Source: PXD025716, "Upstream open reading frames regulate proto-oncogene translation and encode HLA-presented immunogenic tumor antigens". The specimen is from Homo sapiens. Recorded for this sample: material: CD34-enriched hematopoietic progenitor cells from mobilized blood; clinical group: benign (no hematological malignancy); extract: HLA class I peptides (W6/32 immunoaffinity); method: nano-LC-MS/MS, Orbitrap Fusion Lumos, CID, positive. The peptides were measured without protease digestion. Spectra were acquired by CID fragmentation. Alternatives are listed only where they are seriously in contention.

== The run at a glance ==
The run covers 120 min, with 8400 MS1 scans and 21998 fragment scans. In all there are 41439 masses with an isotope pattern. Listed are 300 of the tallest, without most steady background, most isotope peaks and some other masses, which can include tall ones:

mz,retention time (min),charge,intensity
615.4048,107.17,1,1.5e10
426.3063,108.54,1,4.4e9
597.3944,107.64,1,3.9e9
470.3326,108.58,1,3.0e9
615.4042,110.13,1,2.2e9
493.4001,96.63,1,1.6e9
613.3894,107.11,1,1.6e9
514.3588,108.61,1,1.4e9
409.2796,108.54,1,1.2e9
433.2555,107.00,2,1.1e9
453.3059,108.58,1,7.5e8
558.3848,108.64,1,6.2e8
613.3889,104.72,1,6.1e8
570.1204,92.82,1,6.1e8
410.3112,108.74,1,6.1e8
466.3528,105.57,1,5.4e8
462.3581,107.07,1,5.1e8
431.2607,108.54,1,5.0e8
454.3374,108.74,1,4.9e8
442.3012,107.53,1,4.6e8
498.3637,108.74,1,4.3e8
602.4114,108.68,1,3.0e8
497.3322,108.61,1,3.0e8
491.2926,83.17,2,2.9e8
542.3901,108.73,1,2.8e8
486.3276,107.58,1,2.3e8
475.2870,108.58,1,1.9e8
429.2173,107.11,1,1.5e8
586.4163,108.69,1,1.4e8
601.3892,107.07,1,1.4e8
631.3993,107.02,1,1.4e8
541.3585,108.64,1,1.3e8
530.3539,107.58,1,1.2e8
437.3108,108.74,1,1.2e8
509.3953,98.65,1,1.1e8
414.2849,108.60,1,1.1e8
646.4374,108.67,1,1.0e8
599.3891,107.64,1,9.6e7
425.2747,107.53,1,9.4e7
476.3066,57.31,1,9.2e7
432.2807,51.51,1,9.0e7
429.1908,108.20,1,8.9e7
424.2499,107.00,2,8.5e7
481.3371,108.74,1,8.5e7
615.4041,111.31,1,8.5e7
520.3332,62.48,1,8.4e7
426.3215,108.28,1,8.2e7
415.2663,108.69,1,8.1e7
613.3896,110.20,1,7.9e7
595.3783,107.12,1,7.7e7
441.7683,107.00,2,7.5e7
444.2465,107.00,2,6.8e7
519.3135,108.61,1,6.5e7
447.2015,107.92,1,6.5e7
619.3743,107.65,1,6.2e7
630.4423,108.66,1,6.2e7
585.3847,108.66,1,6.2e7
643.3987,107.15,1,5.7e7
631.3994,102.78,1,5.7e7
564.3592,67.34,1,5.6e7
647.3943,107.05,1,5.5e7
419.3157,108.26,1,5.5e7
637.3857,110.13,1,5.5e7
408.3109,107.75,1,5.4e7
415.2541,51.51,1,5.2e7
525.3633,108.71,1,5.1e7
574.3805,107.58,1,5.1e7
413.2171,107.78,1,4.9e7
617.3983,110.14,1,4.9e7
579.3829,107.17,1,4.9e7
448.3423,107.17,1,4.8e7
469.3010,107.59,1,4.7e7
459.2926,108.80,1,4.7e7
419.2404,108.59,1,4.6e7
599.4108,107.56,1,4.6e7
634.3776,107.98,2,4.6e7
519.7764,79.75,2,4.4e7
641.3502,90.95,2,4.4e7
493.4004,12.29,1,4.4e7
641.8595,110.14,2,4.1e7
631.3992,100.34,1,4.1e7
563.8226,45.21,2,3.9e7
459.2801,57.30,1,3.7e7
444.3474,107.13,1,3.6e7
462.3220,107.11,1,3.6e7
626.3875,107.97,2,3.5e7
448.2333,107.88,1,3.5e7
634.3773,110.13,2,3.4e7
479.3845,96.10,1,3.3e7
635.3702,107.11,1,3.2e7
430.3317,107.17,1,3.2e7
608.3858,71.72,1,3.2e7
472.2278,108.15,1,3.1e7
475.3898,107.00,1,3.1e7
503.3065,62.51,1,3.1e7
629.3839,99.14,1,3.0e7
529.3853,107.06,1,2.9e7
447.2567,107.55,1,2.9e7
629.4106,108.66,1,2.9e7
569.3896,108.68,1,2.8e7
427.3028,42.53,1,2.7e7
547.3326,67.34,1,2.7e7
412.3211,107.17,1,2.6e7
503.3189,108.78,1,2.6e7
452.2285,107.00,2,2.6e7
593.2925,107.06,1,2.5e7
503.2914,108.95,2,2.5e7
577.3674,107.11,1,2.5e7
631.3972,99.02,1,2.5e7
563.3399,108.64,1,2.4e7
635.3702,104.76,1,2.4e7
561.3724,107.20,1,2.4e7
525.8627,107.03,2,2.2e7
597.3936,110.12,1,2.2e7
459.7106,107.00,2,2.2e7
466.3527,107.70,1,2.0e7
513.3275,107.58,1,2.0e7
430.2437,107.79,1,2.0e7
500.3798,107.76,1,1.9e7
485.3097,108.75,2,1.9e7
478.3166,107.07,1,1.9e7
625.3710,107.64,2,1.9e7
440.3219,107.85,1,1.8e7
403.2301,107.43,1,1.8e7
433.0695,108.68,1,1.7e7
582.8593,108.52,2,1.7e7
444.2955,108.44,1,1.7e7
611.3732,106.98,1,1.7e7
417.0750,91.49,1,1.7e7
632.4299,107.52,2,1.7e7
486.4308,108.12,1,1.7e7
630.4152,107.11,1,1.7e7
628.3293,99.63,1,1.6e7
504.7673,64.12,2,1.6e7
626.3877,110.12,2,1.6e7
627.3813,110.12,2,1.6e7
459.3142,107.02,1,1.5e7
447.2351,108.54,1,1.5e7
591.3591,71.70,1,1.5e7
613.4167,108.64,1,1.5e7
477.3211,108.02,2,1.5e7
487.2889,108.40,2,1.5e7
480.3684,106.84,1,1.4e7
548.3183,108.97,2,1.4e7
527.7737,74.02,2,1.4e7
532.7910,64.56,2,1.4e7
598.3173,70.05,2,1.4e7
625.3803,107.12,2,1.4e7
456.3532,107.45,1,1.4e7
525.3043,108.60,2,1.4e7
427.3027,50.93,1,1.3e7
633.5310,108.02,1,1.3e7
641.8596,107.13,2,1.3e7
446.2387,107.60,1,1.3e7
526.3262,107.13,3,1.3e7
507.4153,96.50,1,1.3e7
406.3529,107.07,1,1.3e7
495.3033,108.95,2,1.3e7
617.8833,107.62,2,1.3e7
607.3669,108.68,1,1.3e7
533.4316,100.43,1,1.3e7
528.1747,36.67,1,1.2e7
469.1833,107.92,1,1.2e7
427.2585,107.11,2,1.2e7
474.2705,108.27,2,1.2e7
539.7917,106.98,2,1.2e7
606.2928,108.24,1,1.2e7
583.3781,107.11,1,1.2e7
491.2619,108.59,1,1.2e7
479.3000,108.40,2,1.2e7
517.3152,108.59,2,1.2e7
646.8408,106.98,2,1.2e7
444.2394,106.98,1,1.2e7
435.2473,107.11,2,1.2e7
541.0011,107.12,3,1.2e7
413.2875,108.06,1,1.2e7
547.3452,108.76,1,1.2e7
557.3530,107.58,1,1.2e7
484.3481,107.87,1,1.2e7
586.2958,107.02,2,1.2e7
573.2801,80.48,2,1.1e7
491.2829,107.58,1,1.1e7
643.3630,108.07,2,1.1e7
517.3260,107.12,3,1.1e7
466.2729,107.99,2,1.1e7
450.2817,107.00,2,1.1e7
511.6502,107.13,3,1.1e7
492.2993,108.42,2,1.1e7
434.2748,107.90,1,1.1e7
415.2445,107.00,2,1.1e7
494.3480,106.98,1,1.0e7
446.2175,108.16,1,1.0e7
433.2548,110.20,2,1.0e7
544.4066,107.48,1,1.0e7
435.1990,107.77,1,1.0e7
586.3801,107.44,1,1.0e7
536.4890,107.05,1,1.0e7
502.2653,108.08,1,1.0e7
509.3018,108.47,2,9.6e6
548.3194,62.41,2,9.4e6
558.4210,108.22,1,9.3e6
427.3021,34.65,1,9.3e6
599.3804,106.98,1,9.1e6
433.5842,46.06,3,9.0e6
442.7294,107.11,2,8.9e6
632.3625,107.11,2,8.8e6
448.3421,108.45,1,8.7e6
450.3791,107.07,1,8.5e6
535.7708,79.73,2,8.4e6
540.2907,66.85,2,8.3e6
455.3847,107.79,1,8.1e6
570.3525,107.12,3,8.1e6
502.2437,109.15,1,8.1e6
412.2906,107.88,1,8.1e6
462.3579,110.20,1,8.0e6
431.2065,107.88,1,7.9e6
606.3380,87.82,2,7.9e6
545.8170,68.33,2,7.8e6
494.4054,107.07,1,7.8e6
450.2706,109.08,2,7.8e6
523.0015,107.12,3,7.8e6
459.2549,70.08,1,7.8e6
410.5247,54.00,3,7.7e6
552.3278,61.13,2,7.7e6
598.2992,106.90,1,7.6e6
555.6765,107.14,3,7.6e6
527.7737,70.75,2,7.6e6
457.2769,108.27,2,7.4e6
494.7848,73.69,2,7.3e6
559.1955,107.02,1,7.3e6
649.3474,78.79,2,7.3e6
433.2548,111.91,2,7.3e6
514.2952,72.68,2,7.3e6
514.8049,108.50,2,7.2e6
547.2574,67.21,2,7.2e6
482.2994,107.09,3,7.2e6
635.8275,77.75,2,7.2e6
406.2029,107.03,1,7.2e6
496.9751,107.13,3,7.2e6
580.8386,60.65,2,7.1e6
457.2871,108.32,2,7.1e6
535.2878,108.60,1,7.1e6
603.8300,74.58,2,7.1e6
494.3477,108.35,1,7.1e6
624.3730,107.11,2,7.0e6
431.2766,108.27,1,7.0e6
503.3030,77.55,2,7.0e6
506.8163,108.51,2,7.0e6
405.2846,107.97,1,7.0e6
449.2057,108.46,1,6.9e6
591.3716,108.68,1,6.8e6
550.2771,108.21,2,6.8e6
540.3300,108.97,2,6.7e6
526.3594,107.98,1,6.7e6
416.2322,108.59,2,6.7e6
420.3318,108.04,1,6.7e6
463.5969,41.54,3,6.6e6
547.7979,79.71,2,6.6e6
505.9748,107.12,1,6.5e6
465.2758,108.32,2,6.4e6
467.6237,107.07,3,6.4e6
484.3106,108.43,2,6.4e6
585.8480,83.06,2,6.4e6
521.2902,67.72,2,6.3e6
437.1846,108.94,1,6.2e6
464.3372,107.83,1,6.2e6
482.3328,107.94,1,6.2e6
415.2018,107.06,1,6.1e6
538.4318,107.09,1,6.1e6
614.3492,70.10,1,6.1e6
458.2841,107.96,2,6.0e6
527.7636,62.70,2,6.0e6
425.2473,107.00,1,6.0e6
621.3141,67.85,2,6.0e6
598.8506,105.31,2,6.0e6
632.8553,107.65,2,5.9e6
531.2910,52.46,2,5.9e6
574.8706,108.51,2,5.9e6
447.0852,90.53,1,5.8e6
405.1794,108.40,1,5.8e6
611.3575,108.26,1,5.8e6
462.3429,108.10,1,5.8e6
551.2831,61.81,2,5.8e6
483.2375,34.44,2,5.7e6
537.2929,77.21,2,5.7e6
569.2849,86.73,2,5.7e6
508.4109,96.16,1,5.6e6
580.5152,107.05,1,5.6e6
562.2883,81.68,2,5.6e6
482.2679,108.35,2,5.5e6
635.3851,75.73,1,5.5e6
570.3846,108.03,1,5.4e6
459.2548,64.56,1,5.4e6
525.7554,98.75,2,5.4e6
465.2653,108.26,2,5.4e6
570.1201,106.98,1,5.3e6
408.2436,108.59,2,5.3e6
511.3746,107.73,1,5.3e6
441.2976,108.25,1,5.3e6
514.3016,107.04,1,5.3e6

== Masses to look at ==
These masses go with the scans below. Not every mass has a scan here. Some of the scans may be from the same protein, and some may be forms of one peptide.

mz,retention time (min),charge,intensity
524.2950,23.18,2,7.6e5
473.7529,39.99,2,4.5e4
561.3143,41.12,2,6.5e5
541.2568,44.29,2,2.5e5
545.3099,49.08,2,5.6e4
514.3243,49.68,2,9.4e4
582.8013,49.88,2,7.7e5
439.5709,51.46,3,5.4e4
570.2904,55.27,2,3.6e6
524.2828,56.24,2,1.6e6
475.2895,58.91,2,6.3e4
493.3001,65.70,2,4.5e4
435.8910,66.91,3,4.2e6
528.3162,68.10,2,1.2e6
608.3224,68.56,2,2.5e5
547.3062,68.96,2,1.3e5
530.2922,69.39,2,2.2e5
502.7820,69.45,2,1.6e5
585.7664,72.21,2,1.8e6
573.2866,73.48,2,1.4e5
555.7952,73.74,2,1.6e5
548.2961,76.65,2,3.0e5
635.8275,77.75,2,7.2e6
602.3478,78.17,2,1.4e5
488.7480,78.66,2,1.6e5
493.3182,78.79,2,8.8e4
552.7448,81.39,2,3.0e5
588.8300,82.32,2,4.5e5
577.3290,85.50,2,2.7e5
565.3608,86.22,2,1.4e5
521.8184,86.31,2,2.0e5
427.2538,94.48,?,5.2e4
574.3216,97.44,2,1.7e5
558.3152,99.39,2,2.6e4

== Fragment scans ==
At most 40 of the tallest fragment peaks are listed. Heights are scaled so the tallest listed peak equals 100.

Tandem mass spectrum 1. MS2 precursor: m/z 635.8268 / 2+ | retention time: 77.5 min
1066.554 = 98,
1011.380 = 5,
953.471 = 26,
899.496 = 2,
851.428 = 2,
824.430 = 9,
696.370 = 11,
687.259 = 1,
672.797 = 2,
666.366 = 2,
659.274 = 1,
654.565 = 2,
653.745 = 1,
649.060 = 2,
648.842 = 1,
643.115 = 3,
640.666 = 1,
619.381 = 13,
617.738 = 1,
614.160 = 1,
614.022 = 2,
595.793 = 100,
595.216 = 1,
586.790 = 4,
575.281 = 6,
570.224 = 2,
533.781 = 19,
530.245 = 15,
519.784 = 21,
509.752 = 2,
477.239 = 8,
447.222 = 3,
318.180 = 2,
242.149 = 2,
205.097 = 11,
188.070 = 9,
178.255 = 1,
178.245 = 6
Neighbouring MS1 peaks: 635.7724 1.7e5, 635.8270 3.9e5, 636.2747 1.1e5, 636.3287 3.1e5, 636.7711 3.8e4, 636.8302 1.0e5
What each peak is:
- 205.10: y1
- 318.18: y2
- 447.22: y3
- 575.28: y4
- 851.43: y6
- 696.37: b6
- 824.43: b7
- 953.47: b8
- 477.24: b8²⁺
- 1066.55: b9
- 533.78: b9²⁺
- 242.15: internal-IQ
Match: GAYKYIQELW
Match probability: 99%
Protein: Large ribosomal subunit protein eL15 (RPL15, P61313)

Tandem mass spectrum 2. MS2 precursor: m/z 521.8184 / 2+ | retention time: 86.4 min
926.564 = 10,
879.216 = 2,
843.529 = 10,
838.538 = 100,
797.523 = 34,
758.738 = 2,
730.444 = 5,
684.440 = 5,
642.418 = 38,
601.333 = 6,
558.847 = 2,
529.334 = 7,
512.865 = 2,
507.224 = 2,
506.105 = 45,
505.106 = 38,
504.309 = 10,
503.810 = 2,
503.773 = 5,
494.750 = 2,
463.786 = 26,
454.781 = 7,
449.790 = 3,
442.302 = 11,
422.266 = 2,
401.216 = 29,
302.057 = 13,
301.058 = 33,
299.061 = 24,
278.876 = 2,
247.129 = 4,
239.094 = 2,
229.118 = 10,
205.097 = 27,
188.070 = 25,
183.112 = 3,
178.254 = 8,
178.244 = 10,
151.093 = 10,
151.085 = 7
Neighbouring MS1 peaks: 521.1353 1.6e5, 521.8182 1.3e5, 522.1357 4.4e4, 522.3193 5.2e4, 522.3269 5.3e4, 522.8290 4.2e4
What each peak is:
- 205.10: y1
- 401.22: y3
- 601.33: y5
- 442.30: b4
- 529.33: b5
- 642.42: b6
- 838.54: b8
Match: KSLLSLPVW
Match probability: 99%
Protein: Neutrophil cytosol factor 4 (NCF4, Q15080)
Likely also present: SLITRLLEV (2+), giving y2 247.13, b6 684.44, y6 730.44, b7 797.52, y7 843.53, b8 926.56

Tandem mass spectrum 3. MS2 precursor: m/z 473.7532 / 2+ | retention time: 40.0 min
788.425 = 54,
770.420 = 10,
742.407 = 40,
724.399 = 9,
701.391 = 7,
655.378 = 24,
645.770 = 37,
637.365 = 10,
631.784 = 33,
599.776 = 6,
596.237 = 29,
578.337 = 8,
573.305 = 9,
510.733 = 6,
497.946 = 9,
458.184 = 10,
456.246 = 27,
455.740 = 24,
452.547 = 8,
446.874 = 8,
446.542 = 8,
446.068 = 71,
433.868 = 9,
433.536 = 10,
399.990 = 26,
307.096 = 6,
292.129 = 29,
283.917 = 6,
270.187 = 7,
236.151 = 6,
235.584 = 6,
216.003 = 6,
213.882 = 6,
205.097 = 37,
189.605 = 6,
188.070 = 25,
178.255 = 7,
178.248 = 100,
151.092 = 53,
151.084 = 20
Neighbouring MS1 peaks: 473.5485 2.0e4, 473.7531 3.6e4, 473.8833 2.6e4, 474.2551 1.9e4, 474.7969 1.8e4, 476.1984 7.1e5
What each peak is:
- 205.10: y1
- 292.13: y2
- 573.31: y5
- 701.39: y6
- 788.43: y7
- 655.38: b7
- 742.41: b8
- 770.42: y7-H2O
- 637.37: b7-H2O
- 724.40: b8-H2O
Match: SASKPLASW
Match probability: 99%
Protein: Peroxisomal acyl-coenzyme A oxidase 3 (ACOX3, O15254)

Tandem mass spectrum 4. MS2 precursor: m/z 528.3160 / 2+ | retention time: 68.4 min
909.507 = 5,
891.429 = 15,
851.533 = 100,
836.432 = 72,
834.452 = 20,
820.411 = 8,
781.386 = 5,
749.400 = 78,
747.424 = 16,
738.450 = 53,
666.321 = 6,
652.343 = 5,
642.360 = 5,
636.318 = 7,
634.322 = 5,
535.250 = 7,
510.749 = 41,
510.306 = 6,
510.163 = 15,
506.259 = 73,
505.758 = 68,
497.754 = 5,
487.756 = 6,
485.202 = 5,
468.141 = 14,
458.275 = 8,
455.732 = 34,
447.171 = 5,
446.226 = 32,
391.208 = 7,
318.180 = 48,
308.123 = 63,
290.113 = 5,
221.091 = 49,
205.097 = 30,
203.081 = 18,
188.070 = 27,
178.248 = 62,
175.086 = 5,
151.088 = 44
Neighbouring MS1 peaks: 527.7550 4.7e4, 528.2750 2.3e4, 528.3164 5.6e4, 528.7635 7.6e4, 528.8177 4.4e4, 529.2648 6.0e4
What each peak is:
- 205.10: y1
- 318.18: y2
- 642.36: y5
- 738.45: b7
- 851.53: b8
- 510.31: b5-H2O
Match: ATLKNPILW
Match probability: 90%
Protein: Dolichyl-diphosphooligosaccharide--protein glycosyltransferase subunit 2 (RPN2, P04844)

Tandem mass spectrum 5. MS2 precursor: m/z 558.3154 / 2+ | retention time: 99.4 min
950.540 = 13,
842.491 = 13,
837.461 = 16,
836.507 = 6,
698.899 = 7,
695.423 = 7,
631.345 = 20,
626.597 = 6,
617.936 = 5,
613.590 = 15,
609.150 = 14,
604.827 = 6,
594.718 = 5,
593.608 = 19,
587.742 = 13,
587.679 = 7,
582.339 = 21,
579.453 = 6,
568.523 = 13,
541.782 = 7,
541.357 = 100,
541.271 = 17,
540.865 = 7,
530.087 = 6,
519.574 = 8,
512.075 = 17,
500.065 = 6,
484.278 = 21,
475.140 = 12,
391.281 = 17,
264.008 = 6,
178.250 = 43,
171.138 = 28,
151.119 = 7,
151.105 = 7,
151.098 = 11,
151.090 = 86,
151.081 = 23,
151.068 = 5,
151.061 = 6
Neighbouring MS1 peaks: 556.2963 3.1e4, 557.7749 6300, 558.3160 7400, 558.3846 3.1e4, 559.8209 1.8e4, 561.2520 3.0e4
What each peak is:
- 582.34: y4
- 695.42: y5
- 842.49: y6
- 837.46: b7
- 950.54: b8
Match: SSVFLFRLF
Match probability: 90%
Protein: SLAM family member 5 (CD84, Q9UIB8)

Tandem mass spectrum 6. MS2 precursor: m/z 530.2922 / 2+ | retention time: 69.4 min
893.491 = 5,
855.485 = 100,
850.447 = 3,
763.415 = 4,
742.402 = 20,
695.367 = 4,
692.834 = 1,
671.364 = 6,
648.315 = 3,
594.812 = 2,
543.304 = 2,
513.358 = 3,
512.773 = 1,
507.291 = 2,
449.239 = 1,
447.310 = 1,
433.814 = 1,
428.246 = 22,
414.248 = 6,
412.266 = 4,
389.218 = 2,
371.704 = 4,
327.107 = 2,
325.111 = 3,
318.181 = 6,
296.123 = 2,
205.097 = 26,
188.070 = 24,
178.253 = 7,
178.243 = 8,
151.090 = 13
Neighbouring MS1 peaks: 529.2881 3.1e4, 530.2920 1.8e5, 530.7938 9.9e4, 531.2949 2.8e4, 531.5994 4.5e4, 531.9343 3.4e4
What each peak is:
- 205.10: y1
- 318.18: y2
- 389.22: y3
- 648.32: y5
- 412.27: b4
- 543.30: b5
- 671.36: b6
- 742.40: b7
- 371.70: b7²⁺
- 855.49: b8
- 428.25: b8²⁺
Match: RAAIMQALW
Match probability: 99%
Protein: SWI/SNF-related matrix-associated actin-dependent regulator of chromatin subfamily D member 2 (SMARCD2, Q92925)

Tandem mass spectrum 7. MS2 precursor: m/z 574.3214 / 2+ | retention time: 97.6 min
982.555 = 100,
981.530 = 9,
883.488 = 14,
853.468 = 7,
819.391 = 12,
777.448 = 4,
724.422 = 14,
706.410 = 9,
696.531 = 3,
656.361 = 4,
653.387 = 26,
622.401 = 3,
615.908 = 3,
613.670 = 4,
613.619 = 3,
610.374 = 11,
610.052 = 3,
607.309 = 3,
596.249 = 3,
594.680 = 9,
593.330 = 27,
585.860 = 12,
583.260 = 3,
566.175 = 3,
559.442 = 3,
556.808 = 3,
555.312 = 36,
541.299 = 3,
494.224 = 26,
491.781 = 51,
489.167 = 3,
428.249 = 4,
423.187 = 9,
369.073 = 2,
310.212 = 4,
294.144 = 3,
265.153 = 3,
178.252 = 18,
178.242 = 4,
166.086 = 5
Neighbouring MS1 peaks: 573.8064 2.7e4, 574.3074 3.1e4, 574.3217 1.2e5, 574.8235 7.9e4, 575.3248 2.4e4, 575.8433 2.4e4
What each peak is:
- 166.09: y1
- 265.15: y2
- 593.33: y5
- 706.41: y6
- 777.45: y7
- 555.31: b6
- 656.36: b7
- 883.49: b9
- 982.56: b10
- 428.25: internal-TNLV
Match: AVAEALTNLVF
Match probability: 99%
Protein: Phosphoribosylformylglycinamidine synthase (PFAS, O15067)

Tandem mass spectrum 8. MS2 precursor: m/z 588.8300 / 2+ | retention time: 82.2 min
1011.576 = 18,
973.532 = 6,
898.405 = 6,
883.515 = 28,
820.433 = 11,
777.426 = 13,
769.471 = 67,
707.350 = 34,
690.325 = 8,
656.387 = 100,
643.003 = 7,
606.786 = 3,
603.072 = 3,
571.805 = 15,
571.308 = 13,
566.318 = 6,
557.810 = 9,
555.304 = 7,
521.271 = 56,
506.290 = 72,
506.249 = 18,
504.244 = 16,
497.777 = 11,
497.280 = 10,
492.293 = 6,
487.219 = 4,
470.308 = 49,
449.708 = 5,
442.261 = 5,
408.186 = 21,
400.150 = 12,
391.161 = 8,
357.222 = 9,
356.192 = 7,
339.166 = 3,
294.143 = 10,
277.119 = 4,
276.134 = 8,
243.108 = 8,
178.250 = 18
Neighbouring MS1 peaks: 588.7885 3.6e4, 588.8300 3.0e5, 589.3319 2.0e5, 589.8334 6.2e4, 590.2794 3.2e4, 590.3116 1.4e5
What each peak is:
- 294.14: y2
- 408.19: y3
- 521.27: y4
- 707.35: y5
- 820.43: y6
- 357.22: b3
- 470.31: b4
- 656.39: b5
- 769.47: b6
- 883.52: b7
- 442.26: b7²⁺
- 1011.58: b8
- 506.29: b8²⁺
- 276.13: y2-H2O
- 277.12: y2-NH3
- 391.16: y3-NH3
- 504.24: y4-NH3
- 690.33: y5-NH3
- 497.28: b8-H2O²⁺
- 497.78: b8-NH3²⁺
- 243.11: internal-NQ
- 356.19: internal-LNQ
Match: RSILWLNQF
Match probability: 99%
Protein: Bridge-like lipid transfer protein family member 3B (BLTP3B, A0JNW5)

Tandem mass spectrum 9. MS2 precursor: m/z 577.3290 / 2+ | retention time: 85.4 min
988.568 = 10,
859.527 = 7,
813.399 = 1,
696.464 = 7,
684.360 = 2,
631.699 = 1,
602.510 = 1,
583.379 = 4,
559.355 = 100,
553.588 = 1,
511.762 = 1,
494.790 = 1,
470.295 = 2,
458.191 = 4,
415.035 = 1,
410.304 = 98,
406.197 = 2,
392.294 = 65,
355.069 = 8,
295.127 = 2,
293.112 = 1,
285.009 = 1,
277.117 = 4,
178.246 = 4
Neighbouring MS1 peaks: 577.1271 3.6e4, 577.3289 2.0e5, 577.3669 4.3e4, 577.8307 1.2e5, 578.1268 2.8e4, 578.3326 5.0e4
What each peak is:
- 295.13: y2
- 458.19: y3
- 684.36: y5
- 813.40: y6
- 470.30: b4
- 583.38: b5
- 696.46: b6
- 859.53: b7
- 988.57: b8
- 494.79: b8²⁺
- 277.12: y2-H2O
Match: KVLEILYEF
Match probability: 90%
Protein: Coiled-coil domain-containing protein R3HCC1L (R3HCC1L, Q7Z5L2)

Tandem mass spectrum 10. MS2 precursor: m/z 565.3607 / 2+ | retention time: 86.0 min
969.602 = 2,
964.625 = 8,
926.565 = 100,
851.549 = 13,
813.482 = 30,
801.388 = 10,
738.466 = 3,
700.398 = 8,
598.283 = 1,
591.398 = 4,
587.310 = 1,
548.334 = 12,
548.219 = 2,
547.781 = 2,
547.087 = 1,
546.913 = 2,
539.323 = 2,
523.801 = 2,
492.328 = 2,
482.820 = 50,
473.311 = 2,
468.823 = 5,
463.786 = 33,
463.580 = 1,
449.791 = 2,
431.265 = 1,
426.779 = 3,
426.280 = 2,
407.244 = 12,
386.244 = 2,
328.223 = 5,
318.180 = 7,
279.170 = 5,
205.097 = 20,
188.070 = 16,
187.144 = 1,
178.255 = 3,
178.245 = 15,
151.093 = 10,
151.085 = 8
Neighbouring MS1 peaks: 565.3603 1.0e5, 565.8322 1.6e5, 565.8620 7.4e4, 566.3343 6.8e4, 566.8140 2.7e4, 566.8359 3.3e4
What each peak is:
- 279.17: y2
- 539.32: y4
- 492.33: b4
- 591.40: b5
- 738.47: b6
- 851.55: b7
- 426.28: b7²⁺
- 964.63: b8
- 482.82: b8²⁺
- 473.31: internal-VFLL
Match: KLLHVFLLF
Match probability: 90%
Other contenders: HILKVLFLF 5%
Protein: Complement factor I (CFI, P05156)

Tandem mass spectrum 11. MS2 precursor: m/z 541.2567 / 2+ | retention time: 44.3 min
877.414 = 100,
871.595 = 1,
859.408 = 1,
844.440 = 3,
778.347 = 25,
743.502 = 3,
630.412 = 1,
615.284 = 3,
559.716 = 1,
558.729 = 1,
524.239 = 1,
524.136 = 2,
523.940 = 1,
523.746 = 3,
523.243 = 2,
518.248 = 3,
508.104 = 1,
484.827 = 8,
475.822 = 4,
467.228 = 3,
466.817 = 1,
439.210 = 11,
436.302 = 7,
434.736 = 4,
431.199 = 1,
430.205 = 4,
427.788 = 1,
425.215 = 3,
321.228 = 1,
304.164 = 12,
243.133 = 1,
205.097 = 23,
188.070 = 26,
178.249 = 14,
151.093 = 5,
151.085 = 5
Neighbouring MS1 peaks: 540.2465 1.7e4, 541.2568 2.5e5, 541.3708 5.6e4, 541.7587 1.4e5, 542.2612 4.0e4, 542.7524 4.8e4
What each peak is:
- 205.10: y1
- 304.16: y2
- 467.23: y3
- 430.21: b4
- 615.28: b6
- 778.35: b7
- 877.41: b8
- 439.21: b8²⁺
- 859.41: b8-H2O
Match: GTDRNAYVW
Match probability: 99%
Protein: Actin-related protein 2/3 complex subunit 1B (ARPC1B, O15143)

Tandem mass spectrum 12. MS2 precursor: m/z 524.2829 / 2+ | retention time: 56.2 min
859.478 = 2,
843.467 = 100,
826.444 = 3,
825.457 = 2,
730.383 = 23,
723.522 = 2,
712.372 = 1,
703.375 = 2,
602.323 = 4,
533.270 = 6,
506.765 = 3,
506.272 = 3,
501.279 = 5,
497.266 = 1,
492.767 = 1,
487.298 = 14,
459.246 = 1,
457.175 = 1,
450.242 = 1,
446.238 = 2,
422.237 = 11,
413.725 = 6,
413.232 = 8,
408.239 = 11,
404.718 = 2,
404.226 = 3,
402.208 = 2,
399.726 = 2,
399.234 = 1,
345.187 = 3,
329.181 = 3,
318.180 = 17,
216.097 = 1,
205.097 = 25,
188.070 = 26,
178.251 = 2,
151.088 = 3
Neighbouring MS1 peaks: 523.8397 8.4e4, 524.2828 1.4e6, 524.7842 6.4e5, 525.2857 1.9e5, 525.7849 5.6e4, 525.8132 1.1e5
What each peak is:
- 205.10: y1
- 318.18: y2
- 446.24: y3
- 533.27: y4
- 703.38: y6
- 859.48: y7
- 345.19: b3
- 402.21: b4
- 602.32: b6
- 730.38: b7
- 843.47: b8
- 422.24: b8²⁺
- 712.37: b7-H2O
- 825.46: b8-H2O
- 826.44: b8-NH3
- 413.23: b8-H2O²⁺
- 413.73: b8-NH3²⁺
- 216.10: internal-SQ
- 329.18: internal-ISQ
Match: STRGISQLW
Match probability: 99%
Protein: Nuclear envelope pore membrane protein POM 121 (POM121, Q96HA1) (or a close relative)

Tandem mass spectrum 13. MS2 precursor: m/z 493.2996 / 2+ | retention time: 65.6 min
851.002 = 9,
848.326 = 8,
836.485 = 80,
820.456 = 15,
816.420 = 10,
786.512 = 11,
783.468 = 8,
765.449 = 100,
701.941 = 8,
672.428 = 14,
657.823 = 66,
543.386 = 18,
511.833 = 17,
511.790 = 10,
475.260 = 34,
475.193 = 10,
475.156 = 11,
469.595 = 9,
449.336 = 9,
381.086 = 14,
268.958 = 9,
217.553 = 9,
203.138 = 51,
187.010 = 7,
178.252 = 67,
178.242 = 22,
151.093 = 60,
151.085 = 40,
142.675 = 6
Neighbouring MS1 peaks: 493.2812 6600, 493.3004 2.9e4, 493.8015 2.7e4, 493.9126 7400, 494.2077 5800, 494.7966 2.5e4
What each peak is:
- 203.14: y2
- 543.39: y5
- 672.43: y6
- 783.47: b7
- 765.45: b7-H2O
- 836.49: b8-H2O
Match: EAIEKLVAL
Match probability: 80%
Protein: Serine/threonine-protein phosphatase 2A activator (PTPA, Q15257), if the peptide is right

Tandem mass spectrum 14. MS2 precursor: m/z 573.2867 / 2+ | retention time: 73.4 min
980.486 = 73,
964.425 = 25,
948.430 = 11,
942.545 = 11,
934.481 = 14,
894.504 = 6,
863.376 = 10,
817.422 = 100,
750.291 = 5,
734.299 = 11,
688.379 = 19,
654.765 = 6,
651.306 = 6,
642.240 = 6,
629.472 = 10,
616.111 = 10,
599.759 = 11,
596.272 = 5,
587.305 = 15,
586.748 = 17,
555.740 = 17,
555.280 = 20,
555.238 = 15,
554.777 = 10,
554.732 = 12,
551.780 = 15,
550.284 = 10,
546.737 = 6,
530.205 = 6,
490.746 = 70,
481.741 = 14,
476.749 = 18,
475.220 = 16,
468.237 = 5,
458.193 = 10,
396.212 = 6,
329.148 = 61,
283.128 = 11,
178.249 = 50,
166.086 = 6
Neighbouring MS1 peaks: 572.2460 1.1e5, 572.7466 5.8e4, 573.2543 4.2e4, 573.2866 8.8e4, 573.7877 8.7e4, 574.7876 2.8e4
What each peak is:
- 166.09: y1
- 329.15: y2
- 458.19: y3
- 688.38: b6
- 817.42: b7
- 980.49: b8
- 490.75: b8²⁺
- 481.74: b8-H2O²⁺
Match: RTVSMLEYF
Match probability: 90%
Protein: Fatty acyl-CoA reductase 2 (FAR2, Q96K12)

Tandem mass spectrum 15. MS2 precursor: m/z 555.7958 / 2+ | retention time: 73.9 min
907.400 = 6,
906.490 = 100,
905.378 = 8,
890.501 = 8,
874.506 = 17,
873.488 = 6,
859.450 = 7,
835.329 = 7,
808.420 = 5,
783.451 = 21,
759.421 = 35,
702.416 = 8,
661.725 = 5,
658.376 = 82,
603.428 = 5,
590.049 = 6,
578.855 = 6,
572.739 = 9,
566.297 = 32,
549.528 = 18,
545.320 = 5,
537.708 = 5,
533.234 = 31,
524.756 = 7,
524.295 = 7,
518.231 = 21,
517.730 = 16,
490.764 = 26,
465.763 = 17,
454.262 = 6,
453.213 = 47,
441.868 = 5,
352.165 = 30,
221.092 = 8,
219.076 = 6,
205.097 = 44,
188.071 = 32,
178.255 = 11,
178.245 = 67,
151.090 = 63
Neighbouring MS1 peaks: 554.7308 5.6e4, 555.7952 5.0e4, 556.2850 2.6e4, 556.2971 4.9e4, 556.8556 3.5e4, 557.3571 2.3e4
What each peak is:
- 205.10: y1
- 352.17: y2
- 453.21: y3
- 566.30: y4
- 808.42: y6
- 658.38: b6
- 759.42: b7
- 906.49: b8
Match: SSKEIITFW
Match probability: 99%
Protein: UDP-GalNAc:beta-1,3-N-acetylgalactosaminyltransferase 1 (B3GALNT1, O75752)

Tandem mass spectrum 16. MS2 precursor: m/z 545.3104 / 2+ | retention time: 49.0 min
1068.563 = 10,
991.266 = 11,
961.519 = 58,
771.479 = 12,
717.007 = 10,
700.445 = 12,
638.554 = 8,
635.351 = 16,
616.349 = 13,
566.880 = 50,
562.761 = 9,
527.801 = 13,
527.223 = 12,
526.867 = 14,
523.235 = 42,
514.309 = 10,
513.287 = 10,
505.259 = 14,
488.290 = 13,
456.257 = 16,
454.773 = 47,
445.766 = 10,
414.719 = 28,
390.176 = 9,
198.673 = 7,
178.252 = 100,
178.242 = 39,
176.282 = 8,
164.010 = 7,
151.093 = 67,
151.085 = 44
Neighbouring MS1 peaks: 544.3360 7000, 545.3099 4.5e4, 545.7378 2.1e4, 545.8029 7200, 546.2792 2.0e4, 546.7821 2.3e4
What each peak is:
- 390.18: y3
- 616.35: y5
- 961.52: y8
- 700.45: b6
- 771.48: b7
- 454.77: b8²⁺
- 445.77: b8-H2O²⁺
Match: KTMLLIAHY
Match probability: 99%
Protein: Intraflagellar transport protein 172 homolog (IFT172, Q9UG01)

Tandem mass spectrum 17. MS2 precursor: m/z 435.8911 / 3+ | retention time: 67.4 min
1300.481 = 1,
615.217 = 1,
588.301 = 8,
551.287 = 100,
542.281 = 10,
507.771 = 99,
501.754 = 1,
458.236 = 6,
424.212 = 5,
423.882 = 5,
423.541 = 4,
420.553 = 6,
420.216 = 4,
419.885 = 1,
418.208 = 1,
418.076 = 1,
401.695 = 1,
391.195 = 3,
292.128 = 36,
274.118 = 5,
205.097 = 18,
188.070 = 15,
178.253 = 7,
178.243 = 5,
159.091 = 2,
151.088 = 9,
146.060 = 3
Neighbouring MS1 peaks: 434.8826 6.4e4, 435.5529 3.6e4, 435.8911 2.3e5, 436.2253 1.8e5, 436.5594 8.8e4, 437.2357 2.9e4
What each peak is:
- 205.10: y1
- 292.13: y2
- 391.20: y3
- 401.70: b6²⁺
- 458.24: b7²⁺
- 507.77: b8²⁺
- 551.29: b9²⁺
- 274.12: y2-H2O
- 542.28: b9-H2O²⁺
- 159.09: imm(W)
Match: KTRDDWLVSW
Match probability: 90%
Protein: DNA-dependent protein kinase catalytic subunit (PRKDC, P78527)

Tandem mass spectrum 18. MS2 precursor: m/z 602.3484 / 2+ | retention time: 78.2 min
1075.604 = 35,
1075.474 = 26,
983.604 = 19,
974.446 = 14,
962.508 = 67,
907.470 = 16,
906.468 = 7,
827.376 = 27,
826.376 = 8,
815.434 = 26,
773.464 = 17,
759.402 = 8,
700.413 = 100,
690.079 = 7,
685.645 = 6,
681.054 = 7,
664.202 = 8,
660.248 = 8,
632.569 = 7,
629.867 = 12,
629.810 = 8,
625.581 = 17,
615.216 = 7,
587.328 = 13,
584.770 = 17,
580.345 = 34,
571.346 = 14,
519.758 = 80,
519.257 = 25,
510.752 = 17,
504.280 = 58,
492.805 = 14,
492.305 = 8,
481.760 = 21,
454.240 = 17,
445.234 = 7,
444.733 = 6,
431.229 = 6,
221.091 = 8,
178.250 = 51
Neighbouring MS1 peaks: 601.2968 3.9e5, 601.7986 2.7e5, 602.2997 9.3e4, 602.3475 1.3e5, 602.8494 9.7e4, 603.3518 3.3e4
What each peak is: none
Match: no reliable match

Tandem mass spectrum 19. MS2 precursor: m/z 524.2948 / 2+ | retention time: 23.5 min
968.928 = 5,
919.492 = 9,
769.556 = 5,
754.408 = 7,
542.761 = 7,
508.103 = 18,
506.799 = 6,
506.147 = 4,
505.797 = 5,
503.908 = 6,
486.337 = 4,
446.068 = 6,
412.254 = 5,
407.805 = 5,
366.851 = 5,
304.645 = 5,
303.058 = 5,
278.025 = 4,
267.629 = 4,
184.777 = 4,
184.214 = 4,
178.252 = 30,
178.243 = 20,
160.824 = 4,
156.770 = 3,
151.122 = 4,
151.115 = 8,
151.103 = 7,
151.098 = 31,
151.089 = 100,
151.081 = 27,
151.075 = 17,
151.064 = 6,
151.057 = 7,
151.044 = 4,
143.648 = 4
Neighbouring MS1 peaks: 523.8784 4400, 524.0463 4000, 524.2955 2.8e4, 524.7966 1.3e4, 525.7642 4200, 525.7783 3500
What each peak is: none
Match: no confident match

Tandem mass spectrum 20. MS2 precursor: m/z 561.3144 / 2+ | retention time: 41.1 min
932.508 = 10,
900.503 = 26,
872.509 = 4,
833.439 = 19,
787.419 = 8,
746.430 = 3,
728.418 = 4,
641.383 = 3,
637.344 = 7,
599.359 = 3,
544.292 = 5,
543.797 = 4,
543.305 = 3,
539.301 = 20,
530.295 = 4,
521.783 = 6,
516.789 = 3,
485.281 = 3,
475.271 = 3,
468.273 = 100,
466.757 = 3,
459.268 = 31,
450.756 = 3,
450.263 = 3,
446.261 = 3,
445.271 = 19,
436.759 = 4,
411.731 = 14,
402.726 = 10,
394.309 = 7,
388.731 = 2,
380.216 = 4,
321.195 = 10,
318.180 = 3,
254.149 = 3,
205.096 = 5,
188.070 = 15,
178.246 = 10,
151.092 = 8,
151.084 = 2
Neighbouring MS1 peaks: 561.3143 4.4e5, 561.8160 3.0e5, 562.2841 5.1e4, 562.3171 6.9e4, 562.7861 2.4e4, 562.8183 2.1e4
What each peak is:
- 205.10: y1
- 318.18: y2
- 637.34: y4
- 475.27: y7²⁺
- 485.28: b5
- 641.38: b6
- 321.20: b6²⁺
- 402.73: b7²⁺
- 459.27: b8²⁺
- 833.44: y6-NH3
- 932.51: y7-NH3
- 466.76: y7-NH3²⁺
- 516.79: y8-H2O²⁺
- 254.15: b3-H2O
- 787.42: b7-NH3
- 900.50: b8-NH3
- 450.26: b8-H2O²⁺
- 450.76: b8-NH3²⁺
Match: ATVGRRYLW
Match probability: 99%
Protein: Lamina-associated polypeptide 2, isoform alpha (TMPO, P42166)

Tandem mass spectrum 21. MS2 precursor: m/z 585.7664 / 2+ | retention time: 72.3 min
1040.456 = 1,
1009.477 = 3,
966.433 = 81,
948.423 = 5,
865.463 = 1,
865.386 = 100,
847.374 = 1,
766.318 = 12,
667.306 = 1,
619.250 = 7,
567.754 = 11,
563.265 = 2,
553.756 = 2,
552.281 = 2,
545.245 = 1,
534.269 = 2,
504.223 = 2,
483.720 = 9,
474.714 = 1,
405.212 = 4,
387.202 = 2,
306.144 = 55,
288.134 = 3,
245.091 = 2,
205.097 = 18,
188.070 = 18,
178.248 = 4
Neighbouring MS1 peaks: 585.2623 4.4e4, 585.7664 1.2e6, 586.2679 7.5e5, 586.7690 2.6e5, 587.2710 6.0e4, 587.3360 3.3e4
What each peak is:
- 205.10: y1
- 306.14: y2
- 405.21: y3
- 552.28: y4
- 667.31: y5
- 504.22: b4
- 619.25: b5
- 766.32: b6
- 865.39: b7
- 966.43: b8
- 483.72: b8²⁺
- 288.13: y2-H2O
- 387.20: y3-H2O
- 534.27: y4-H2O
- 847.37: b7-H2O
- 948.42: b8-H2O
- 474.71: b8-H2O²⁺
Match: RSMEDFVTW
Match probability: 99%
Protein: U3 small nucleolar ribonucleoprotein protein IMP3 (IMP3, Q9NV31)

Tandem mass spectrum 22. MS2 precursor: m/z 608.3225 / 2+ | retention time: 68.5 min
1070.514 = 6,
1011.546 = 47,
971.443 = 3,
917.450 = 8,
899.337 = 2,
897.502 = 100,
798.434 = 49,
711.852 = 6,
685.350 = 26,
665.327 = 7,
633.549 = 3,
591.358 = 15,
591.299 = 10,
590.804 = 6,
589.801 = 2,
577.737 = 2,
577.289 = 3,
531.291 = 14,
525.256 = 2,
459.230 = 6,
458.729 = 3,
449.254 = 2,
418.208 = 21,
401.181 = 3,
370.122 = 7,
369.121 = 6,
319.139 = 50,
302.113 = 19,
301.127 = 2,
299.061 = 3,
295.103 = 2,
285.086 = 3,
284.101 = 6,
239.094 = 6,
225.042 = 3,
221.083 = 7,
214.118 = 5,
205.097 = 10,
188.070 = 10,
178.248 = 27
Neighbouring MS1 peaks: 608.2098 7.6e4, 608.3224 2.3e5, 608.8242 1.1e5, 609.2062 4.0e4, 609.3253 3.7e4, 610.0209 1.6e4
What each peak is:
- 205.10: y1
- 319.14: y2
- 418.21: y3
- 531.29: y4
- 685.35: b6
- 798.43: b7
- 897.50: b8
- 449.25: b8²⁺
- 1011.55: b9
- 301.13: y2-H2O
- 302.11: y2-NH3
- 401.18: y3-NH3
- 971.44: y8-NH3
- 1070.51: y9-NH3
- 214.12: internal-VN
Match: KVNDDIIVNW
Match probability: 90%
Protein: Plastin-2 (LCP1, P13796)

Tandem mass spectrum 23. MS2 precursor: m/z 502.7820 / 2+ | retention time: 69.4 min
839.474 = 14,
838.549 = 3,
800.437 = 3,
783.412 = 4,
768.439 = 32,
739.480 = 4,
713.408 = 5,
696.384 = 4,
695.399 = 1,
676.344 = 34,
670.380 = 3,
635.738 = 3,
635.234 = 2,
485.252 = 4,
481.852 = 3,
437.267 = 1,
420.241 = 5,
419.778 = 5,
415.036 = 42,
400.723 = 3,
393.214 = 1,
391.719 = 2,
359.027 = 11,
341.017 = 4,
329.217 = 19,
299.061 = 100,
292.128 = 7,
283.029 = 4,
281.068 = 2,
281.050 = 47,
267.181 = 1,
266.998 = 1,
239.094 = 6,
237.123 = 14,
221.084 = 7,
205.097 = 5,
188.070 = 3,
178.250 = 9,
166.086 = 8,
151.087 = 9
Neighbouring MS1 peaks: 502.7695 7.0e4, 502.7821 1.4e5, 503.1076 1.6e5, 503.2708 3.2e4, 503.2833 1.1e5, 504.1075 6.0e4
What each peak is:
- 166.09: y1
- 237.12: y2
- 393.21: y4
- 676.34: y6
- 329.22: b3
- 768.44: b7
- 839.47: b8
- 420.24: b8²⁺
Match: KTVPWGVAF
Match probability: 99%
Protein: DNA polymerase theta (POLQ, O75417)

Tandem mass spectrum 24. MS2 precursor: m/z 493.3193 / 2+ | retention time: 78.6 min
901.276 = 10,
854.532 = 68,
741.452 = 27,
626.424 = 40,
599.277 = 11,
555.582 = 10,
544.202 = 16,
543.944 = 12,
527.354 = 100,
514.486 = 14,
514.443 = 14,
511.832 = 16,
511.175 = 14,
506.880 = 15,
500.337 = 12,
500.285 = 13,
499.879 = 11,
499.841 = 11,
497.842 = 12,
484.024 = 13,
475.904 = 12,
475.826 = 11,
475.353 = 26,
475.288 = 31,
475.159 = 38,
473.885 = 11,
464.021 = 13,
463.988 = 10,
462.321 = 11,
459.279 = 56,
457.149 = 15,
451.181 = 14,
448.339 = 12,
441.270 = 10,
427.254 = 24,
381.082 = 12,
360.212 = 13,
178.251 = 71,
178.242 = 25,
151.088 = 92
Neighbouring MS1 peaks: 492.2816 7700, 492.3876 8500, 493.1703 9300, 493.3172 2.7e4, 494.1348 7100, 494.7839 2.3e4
What each peak is:
- 360.21: y3
- 459.28: y4
- 527.35: b5
- 626.42: b6
- 741.45: b7
- 854.53: b8
- 441.27: y4-H2O
Match: KTIAIVDLI
Match probability: 98%
Protein: Intraflagellar transport protein 172 homolog (IFT172, Q9UG01)

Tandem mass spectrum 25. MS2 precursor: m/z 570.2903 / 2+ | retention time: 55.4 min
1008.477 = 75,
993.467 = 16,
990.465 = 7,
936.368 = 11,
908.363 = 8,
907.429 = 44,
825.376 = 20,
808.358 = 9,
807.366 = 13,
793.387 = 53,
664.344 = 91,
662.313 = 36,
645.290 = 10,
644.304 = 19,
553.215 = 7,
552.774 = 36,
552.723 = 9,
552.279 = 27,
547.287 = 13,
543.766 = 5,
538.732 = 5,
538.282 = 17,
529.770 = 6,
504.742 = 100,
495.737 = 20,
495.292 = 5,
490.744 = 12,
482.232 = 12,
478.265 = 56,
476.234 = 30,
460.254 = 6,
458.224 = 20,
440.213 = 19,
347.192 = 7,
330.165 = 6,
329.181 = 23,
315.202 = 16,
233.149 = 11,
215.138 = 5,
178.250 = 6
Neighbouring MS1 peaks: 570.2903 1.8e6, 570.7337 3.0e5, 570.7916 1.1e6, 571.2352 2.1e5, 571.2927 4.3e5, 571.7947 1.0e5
What each peak is:
- 233.15: y2
- 347.19: y3
- 476.23: y4
- 662.31: y5
- 825.38: y6
- 315.20: b3
- 478.27: b4
- 664.34: b5
- 793.39: b6
- 907.43: b7
- 1008.48: b8
- 504.74: b8²⁺
- 215.14: y2-H2O
- 329.18: y3-H2O
- 330.17: y3-NH3
- 458.22: y4-H2O
- 644.30: y5-H2O
- 645.29: y5-NH3
- 807.37: y6-H2O
- 808.36: y6-NH3
- 993.47: y8-H2O
- 460.25: b4-H2O
- 990.47: b8-H2O
- 495.74: b8-H2O²⁺
Match: KSVYWENTL
Match probability: 99%
Protein: Nuclear pore complex protein Nup107 (NUP107, P57740)

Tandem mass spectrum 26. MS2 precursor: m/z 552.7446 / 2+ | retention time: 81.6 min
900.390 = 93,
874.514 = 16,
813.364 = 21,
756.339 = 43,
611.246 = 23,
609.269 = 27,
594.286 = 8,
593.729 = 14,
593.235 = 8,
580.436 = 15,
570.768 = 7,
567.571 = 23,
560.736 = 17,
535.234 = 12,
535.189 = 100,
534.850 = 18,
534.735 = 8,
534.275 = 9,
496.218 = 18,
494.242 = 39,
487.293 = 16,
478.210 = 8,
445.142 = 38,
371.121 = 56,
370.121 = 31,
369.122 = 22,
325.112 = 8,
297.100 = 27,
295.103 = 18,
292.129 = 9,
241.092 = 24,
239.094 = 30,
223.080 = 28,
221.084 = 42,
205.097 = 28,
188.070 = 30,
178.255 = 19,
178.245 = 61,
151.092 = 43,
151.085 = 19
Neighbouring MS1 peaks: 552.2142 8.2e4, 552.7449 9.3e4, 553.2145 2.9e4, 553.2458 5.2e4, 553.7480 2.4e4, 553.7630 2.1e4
What each peak is:
- 205.10: y1
- 292.13: y2
- 496.22: y4
- 611.25: y5
- 494.24: b4
- 609.27: b5
- 756.34: b6
- 813.36: b7
- 900.39: b8
- 478.21: y4-H2O
- 593.24: y5-H2O
Match: KSFMDFGSW
Match probability: 99%
Protein: Tuftelin-interacting protein 11 (TFIP11, Q9UBB9)

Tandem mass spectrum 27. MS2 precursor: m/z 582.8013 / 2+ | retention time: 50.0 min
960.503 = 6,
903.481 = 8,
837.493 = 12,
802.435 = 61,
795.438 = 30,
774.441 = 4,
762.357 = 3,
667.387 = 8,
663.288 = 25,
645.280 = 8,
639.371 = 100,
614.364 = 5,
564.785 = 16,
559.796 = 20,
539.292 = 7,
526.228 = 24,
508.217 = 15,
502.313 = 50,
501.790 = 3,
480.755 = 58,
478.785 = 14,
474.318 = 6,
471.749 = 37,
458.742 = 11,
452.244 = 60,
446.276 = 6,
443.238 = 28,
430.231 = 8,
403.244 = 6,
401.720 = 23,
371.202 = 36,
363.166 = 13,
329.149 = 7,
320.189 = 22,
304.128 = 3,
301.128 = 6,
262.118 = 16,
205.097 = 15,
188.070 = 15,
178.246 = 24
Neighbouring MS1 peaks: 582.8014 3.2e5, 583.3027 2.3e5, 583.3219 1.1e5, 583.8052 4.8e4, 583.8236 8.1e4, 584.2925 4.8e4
What each peak is:
- 205.10: y1
- 262.12: y2
- 363.17: y3
- 526.23: y4
- 663.29: y5
- 762.36: y6
- 403.24: b3
- 502.31: b4
- 639.37: b5
- 320.19: b5²⁺
- 802.44: b6
- 401.72: b6²⁺
- 903.48: b7
- 452.24: b7²⁺
- 960.50: b8
- 480.76: b8²⁺
- 508.22: y4-H2O
- 645.28: y5-H2O
- 443.24: b7-H2O²⁺
- 471.75: b8-H2O²⁺
- 474.32: a4
- 774.44: a6
- 301.13: internal-HY
Match: RVFVHYTGW
Match probability: 99%
Protein: Peptidyl-prolyl cis-trans isomerase FKBP4 (FKBP4, Q02790)

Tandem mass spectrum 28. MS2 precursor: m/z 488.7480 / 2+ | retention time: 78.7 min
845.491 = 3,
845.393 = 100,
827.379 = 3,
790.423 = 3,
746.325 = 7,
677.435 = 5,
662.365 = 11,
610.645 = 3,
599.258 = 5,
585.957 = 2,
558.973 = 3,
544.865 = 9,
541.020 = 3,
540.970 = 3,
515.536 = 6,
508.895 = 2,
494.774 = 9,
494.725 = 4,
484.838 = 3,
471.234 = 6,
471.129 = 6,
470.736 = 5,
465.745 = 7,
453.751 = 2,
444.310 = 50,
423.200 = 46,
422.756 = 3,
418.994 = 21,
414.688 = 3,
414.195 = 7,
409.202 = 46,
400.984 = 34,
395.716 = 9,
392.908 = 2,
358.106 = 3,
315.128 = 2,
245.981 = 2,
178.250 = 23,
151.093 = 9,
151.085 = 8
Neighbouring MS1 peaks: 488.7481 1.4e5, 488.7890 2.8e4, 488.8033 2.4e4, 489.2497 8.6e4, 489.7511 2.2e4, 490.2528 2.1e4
What each peak is:
- 662.37: y5
- 790.42: y6
- 395.72: y6²⁺
- 315.13: b3
- 599.26: b5
- 746.33: b6
- 845.39: b7
- 423.20: b7²⁺
- 827.38: b7-H2O
- 414.20: b7-H2O²⁺
- 414.69: b7-NH3²⁺
Match: DAQFHFVL
Match probability: 99%
Protein: RNA polymerase-associated protein CTR9 homolog (CTR9, Q6PD62)

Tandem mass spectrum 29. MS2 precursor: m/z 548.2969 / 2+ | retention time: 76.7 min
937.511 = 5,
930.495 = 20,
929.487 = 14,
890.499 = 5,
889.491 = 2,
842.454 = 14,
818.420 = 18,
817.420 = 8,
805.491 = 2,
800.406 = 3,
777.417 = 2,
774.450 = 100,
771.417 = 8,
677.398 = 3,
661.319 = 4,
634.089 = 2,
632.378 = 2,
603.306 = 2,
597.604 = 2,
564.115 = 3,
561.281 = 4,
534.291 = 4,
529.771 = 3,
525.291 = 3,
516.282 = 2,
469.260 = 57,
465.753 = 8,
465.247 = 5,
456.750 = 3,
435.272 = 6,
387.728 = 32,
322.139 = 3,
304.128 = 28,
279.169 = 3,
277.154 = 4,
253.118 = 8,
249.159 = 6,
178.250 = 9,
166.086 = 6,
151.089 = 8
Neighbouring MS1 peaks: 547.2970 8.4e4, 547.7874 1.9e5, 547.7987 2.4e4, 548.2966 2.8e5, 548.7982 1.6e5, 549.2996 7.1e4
What each peak is:
- 166.09: y1
- 279.17: y2
- 435.27: y3
- 677.40: y5
- 774.45: y6
- 387.73: y6²⁺
- 937.51: y7
- 469.26: y7²⁺
- 322.14: b3
- 661.32: b6
- 817.42: b7
- 930.50: b8
- 465.75: b8²⁺
- 304.13: b3-H2O
- 456.75: b8-H2O²⁺
Match: ASYPELRLF
Match probability: 99%
Protein: Cartilage-associated protein (CRTAP, O75718)

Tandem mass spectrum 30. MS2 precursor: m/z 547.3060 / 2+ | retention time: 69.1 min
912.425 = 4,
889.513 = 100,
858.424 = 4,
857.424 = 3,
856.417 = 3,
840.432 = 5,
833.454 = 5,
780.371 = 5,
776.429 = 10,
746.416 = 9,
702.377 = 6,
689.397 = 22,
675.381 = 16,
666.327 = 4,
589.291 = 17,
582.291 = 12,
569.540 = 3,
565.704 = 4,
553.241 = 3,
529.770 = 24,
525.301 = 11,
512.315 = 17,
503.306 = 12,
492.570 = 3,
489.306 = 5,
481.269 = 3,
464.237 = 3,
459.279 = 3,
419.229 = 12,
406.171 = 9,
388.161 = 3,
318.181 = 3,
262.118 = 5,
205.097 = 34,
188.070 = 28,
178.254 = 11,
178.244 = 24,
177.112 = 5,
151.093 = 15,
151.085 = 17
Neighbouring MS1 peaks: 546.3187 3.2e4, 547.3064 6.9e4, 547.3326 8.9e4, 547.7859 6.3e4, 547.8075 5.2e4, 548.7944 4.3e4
What each peak is:
- 205.10: y1
- 318.18: y2
- 419.23: y3
- 582.29: y4
- 512.32: b5
- 675.38: b6
- 776.43: b7
- 889.51: b8
Match: KAAQLYTLW
Match probability: 99%
Protein: 7-dehydrocholesterol reductase (DHCR7, Q9UBM7)

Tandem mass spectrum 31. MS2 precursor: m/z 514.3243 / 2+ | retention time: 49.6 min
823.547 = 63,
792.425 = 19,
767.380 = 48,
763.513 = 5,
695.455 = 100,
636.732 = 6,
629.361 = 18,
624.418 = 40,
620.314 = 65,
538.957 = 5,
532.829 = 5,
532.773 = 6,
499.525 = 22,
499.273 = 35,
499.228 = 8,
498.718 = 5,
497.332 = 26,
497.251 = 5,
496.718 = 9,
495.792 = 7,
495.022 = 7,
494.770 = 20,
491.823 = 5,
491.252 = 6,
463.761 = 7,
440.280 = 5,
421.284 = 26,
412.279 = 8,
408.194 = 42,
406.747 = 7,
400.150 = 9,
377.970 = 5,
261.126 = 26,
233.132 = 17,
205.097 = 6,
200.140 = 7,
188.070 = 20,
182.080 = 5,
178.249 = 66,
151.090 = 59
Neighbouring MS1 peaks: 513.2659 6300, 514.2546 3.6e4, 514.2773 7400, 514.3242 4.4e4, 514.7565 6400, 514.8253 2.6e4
What each peak is:
- 205.10: y1
- 624.42: b6
- 695.46: b7
- 823.55: b8
- 412.28: b8²⁺
Match: VGLRVVAKW
Match probability: 90%
Protein: TP53-binding protein 1 (TP53BP1, Q12888)

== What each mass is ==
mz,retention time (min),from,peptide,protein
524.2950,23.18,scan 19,unknown,-
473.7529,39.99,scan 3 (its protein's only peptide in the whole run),SASKPLASW,ACOX3 (rests on one peptide)
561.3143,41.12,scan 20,ATVGRRYLW,TMPO
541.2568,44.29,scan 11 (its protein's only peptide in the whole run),GTDRNAYVW,ARPC1B (rests on one peptide)
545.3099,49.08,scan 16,KTMLLIAHY,IFT172
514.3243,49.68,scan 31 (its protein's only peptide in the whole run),VGLRVVAKW,TP53BP1 (rests on one peptide)
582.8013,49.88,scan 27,RVFVHYTGW,FKBP4
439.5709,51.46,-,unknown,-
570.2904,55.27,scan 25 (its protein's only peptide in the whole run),KSVYWENTL,NUP107 (rests on one peptide)
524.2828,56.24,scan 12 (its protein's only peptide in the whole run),STRGISQLW,POM121 (or a close relative) (rests on one peptide)
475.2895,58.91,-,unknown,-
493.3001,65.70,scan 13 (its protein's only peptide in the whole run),EAIEKLVAL (uncertain),"PTPA, if the peptide is right (rests on one peptide)"
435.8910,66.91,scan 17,KTRDDWLVSW,PRKDC
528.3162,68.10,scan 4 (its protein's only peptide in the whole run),ATLKNPILW,RPN2 (rests on one peptide)
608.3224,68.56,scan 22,KVNDDIIVNW,LCP1
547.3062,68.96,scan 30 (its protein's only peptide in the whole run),KAAQLYTLW,DHCR7 (rests on one peptide)
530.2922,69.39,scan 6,RAAIMQALW,SMARCD2
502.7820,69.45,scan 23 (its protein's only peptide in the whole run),KTVPWGVAF,POLQ (rests on one peptide)
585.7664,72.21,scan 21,RSMEDFVTW,IMP3
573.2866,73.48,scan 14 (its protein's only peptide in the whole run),RTVSMLEYF,FAR2 (rests on one peptide)
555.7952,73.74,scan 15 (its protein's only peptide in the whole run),SSKEIITFW,B3GALNT1 (rests on one peptide)
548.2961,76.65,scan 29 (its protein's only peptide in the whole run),ASYPELRLF,CRTAP (rests on one peptide)
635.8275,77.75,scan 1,GAYKYIQELW,RPL15
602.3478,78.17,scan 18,unknown,-
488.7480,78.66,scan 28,DAQFHFVL,CTR9
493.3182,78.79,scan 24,KTIAIVDLI,IFT172
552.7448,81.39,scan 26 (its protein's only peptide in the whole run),KSFMDFGSW,TFIP11 (rests on one peptide)
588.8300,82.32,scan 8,RSILWLNQF,BLTP3B
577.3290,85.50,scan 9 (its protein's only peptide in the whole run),KVLEILYEF,R3HCC1L (rests on one peptide)
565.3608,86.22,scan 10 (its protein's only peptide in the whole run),KLLHVFLLF,CFI (rests on one peptide)
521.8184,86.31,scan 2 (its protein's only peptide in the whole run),KSLLSLPVW,NCF4 (rests on one peptide)
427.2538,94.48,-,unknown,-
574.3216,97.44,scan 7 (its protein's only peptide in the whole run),AVAEALTNLVF,PFAS (rests on one peptide)
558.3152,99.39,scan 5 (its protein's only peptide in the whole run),SSVFLFRLF,CD84 (rests on one peptide)

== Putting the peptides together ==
- Scans 16 and 24: 2 peptides of Intraflagellar transport protein 172 homolog (IFT172, Q9UG01). These scans cover residues 466-474 and 1532-1540 of its 1749 residues.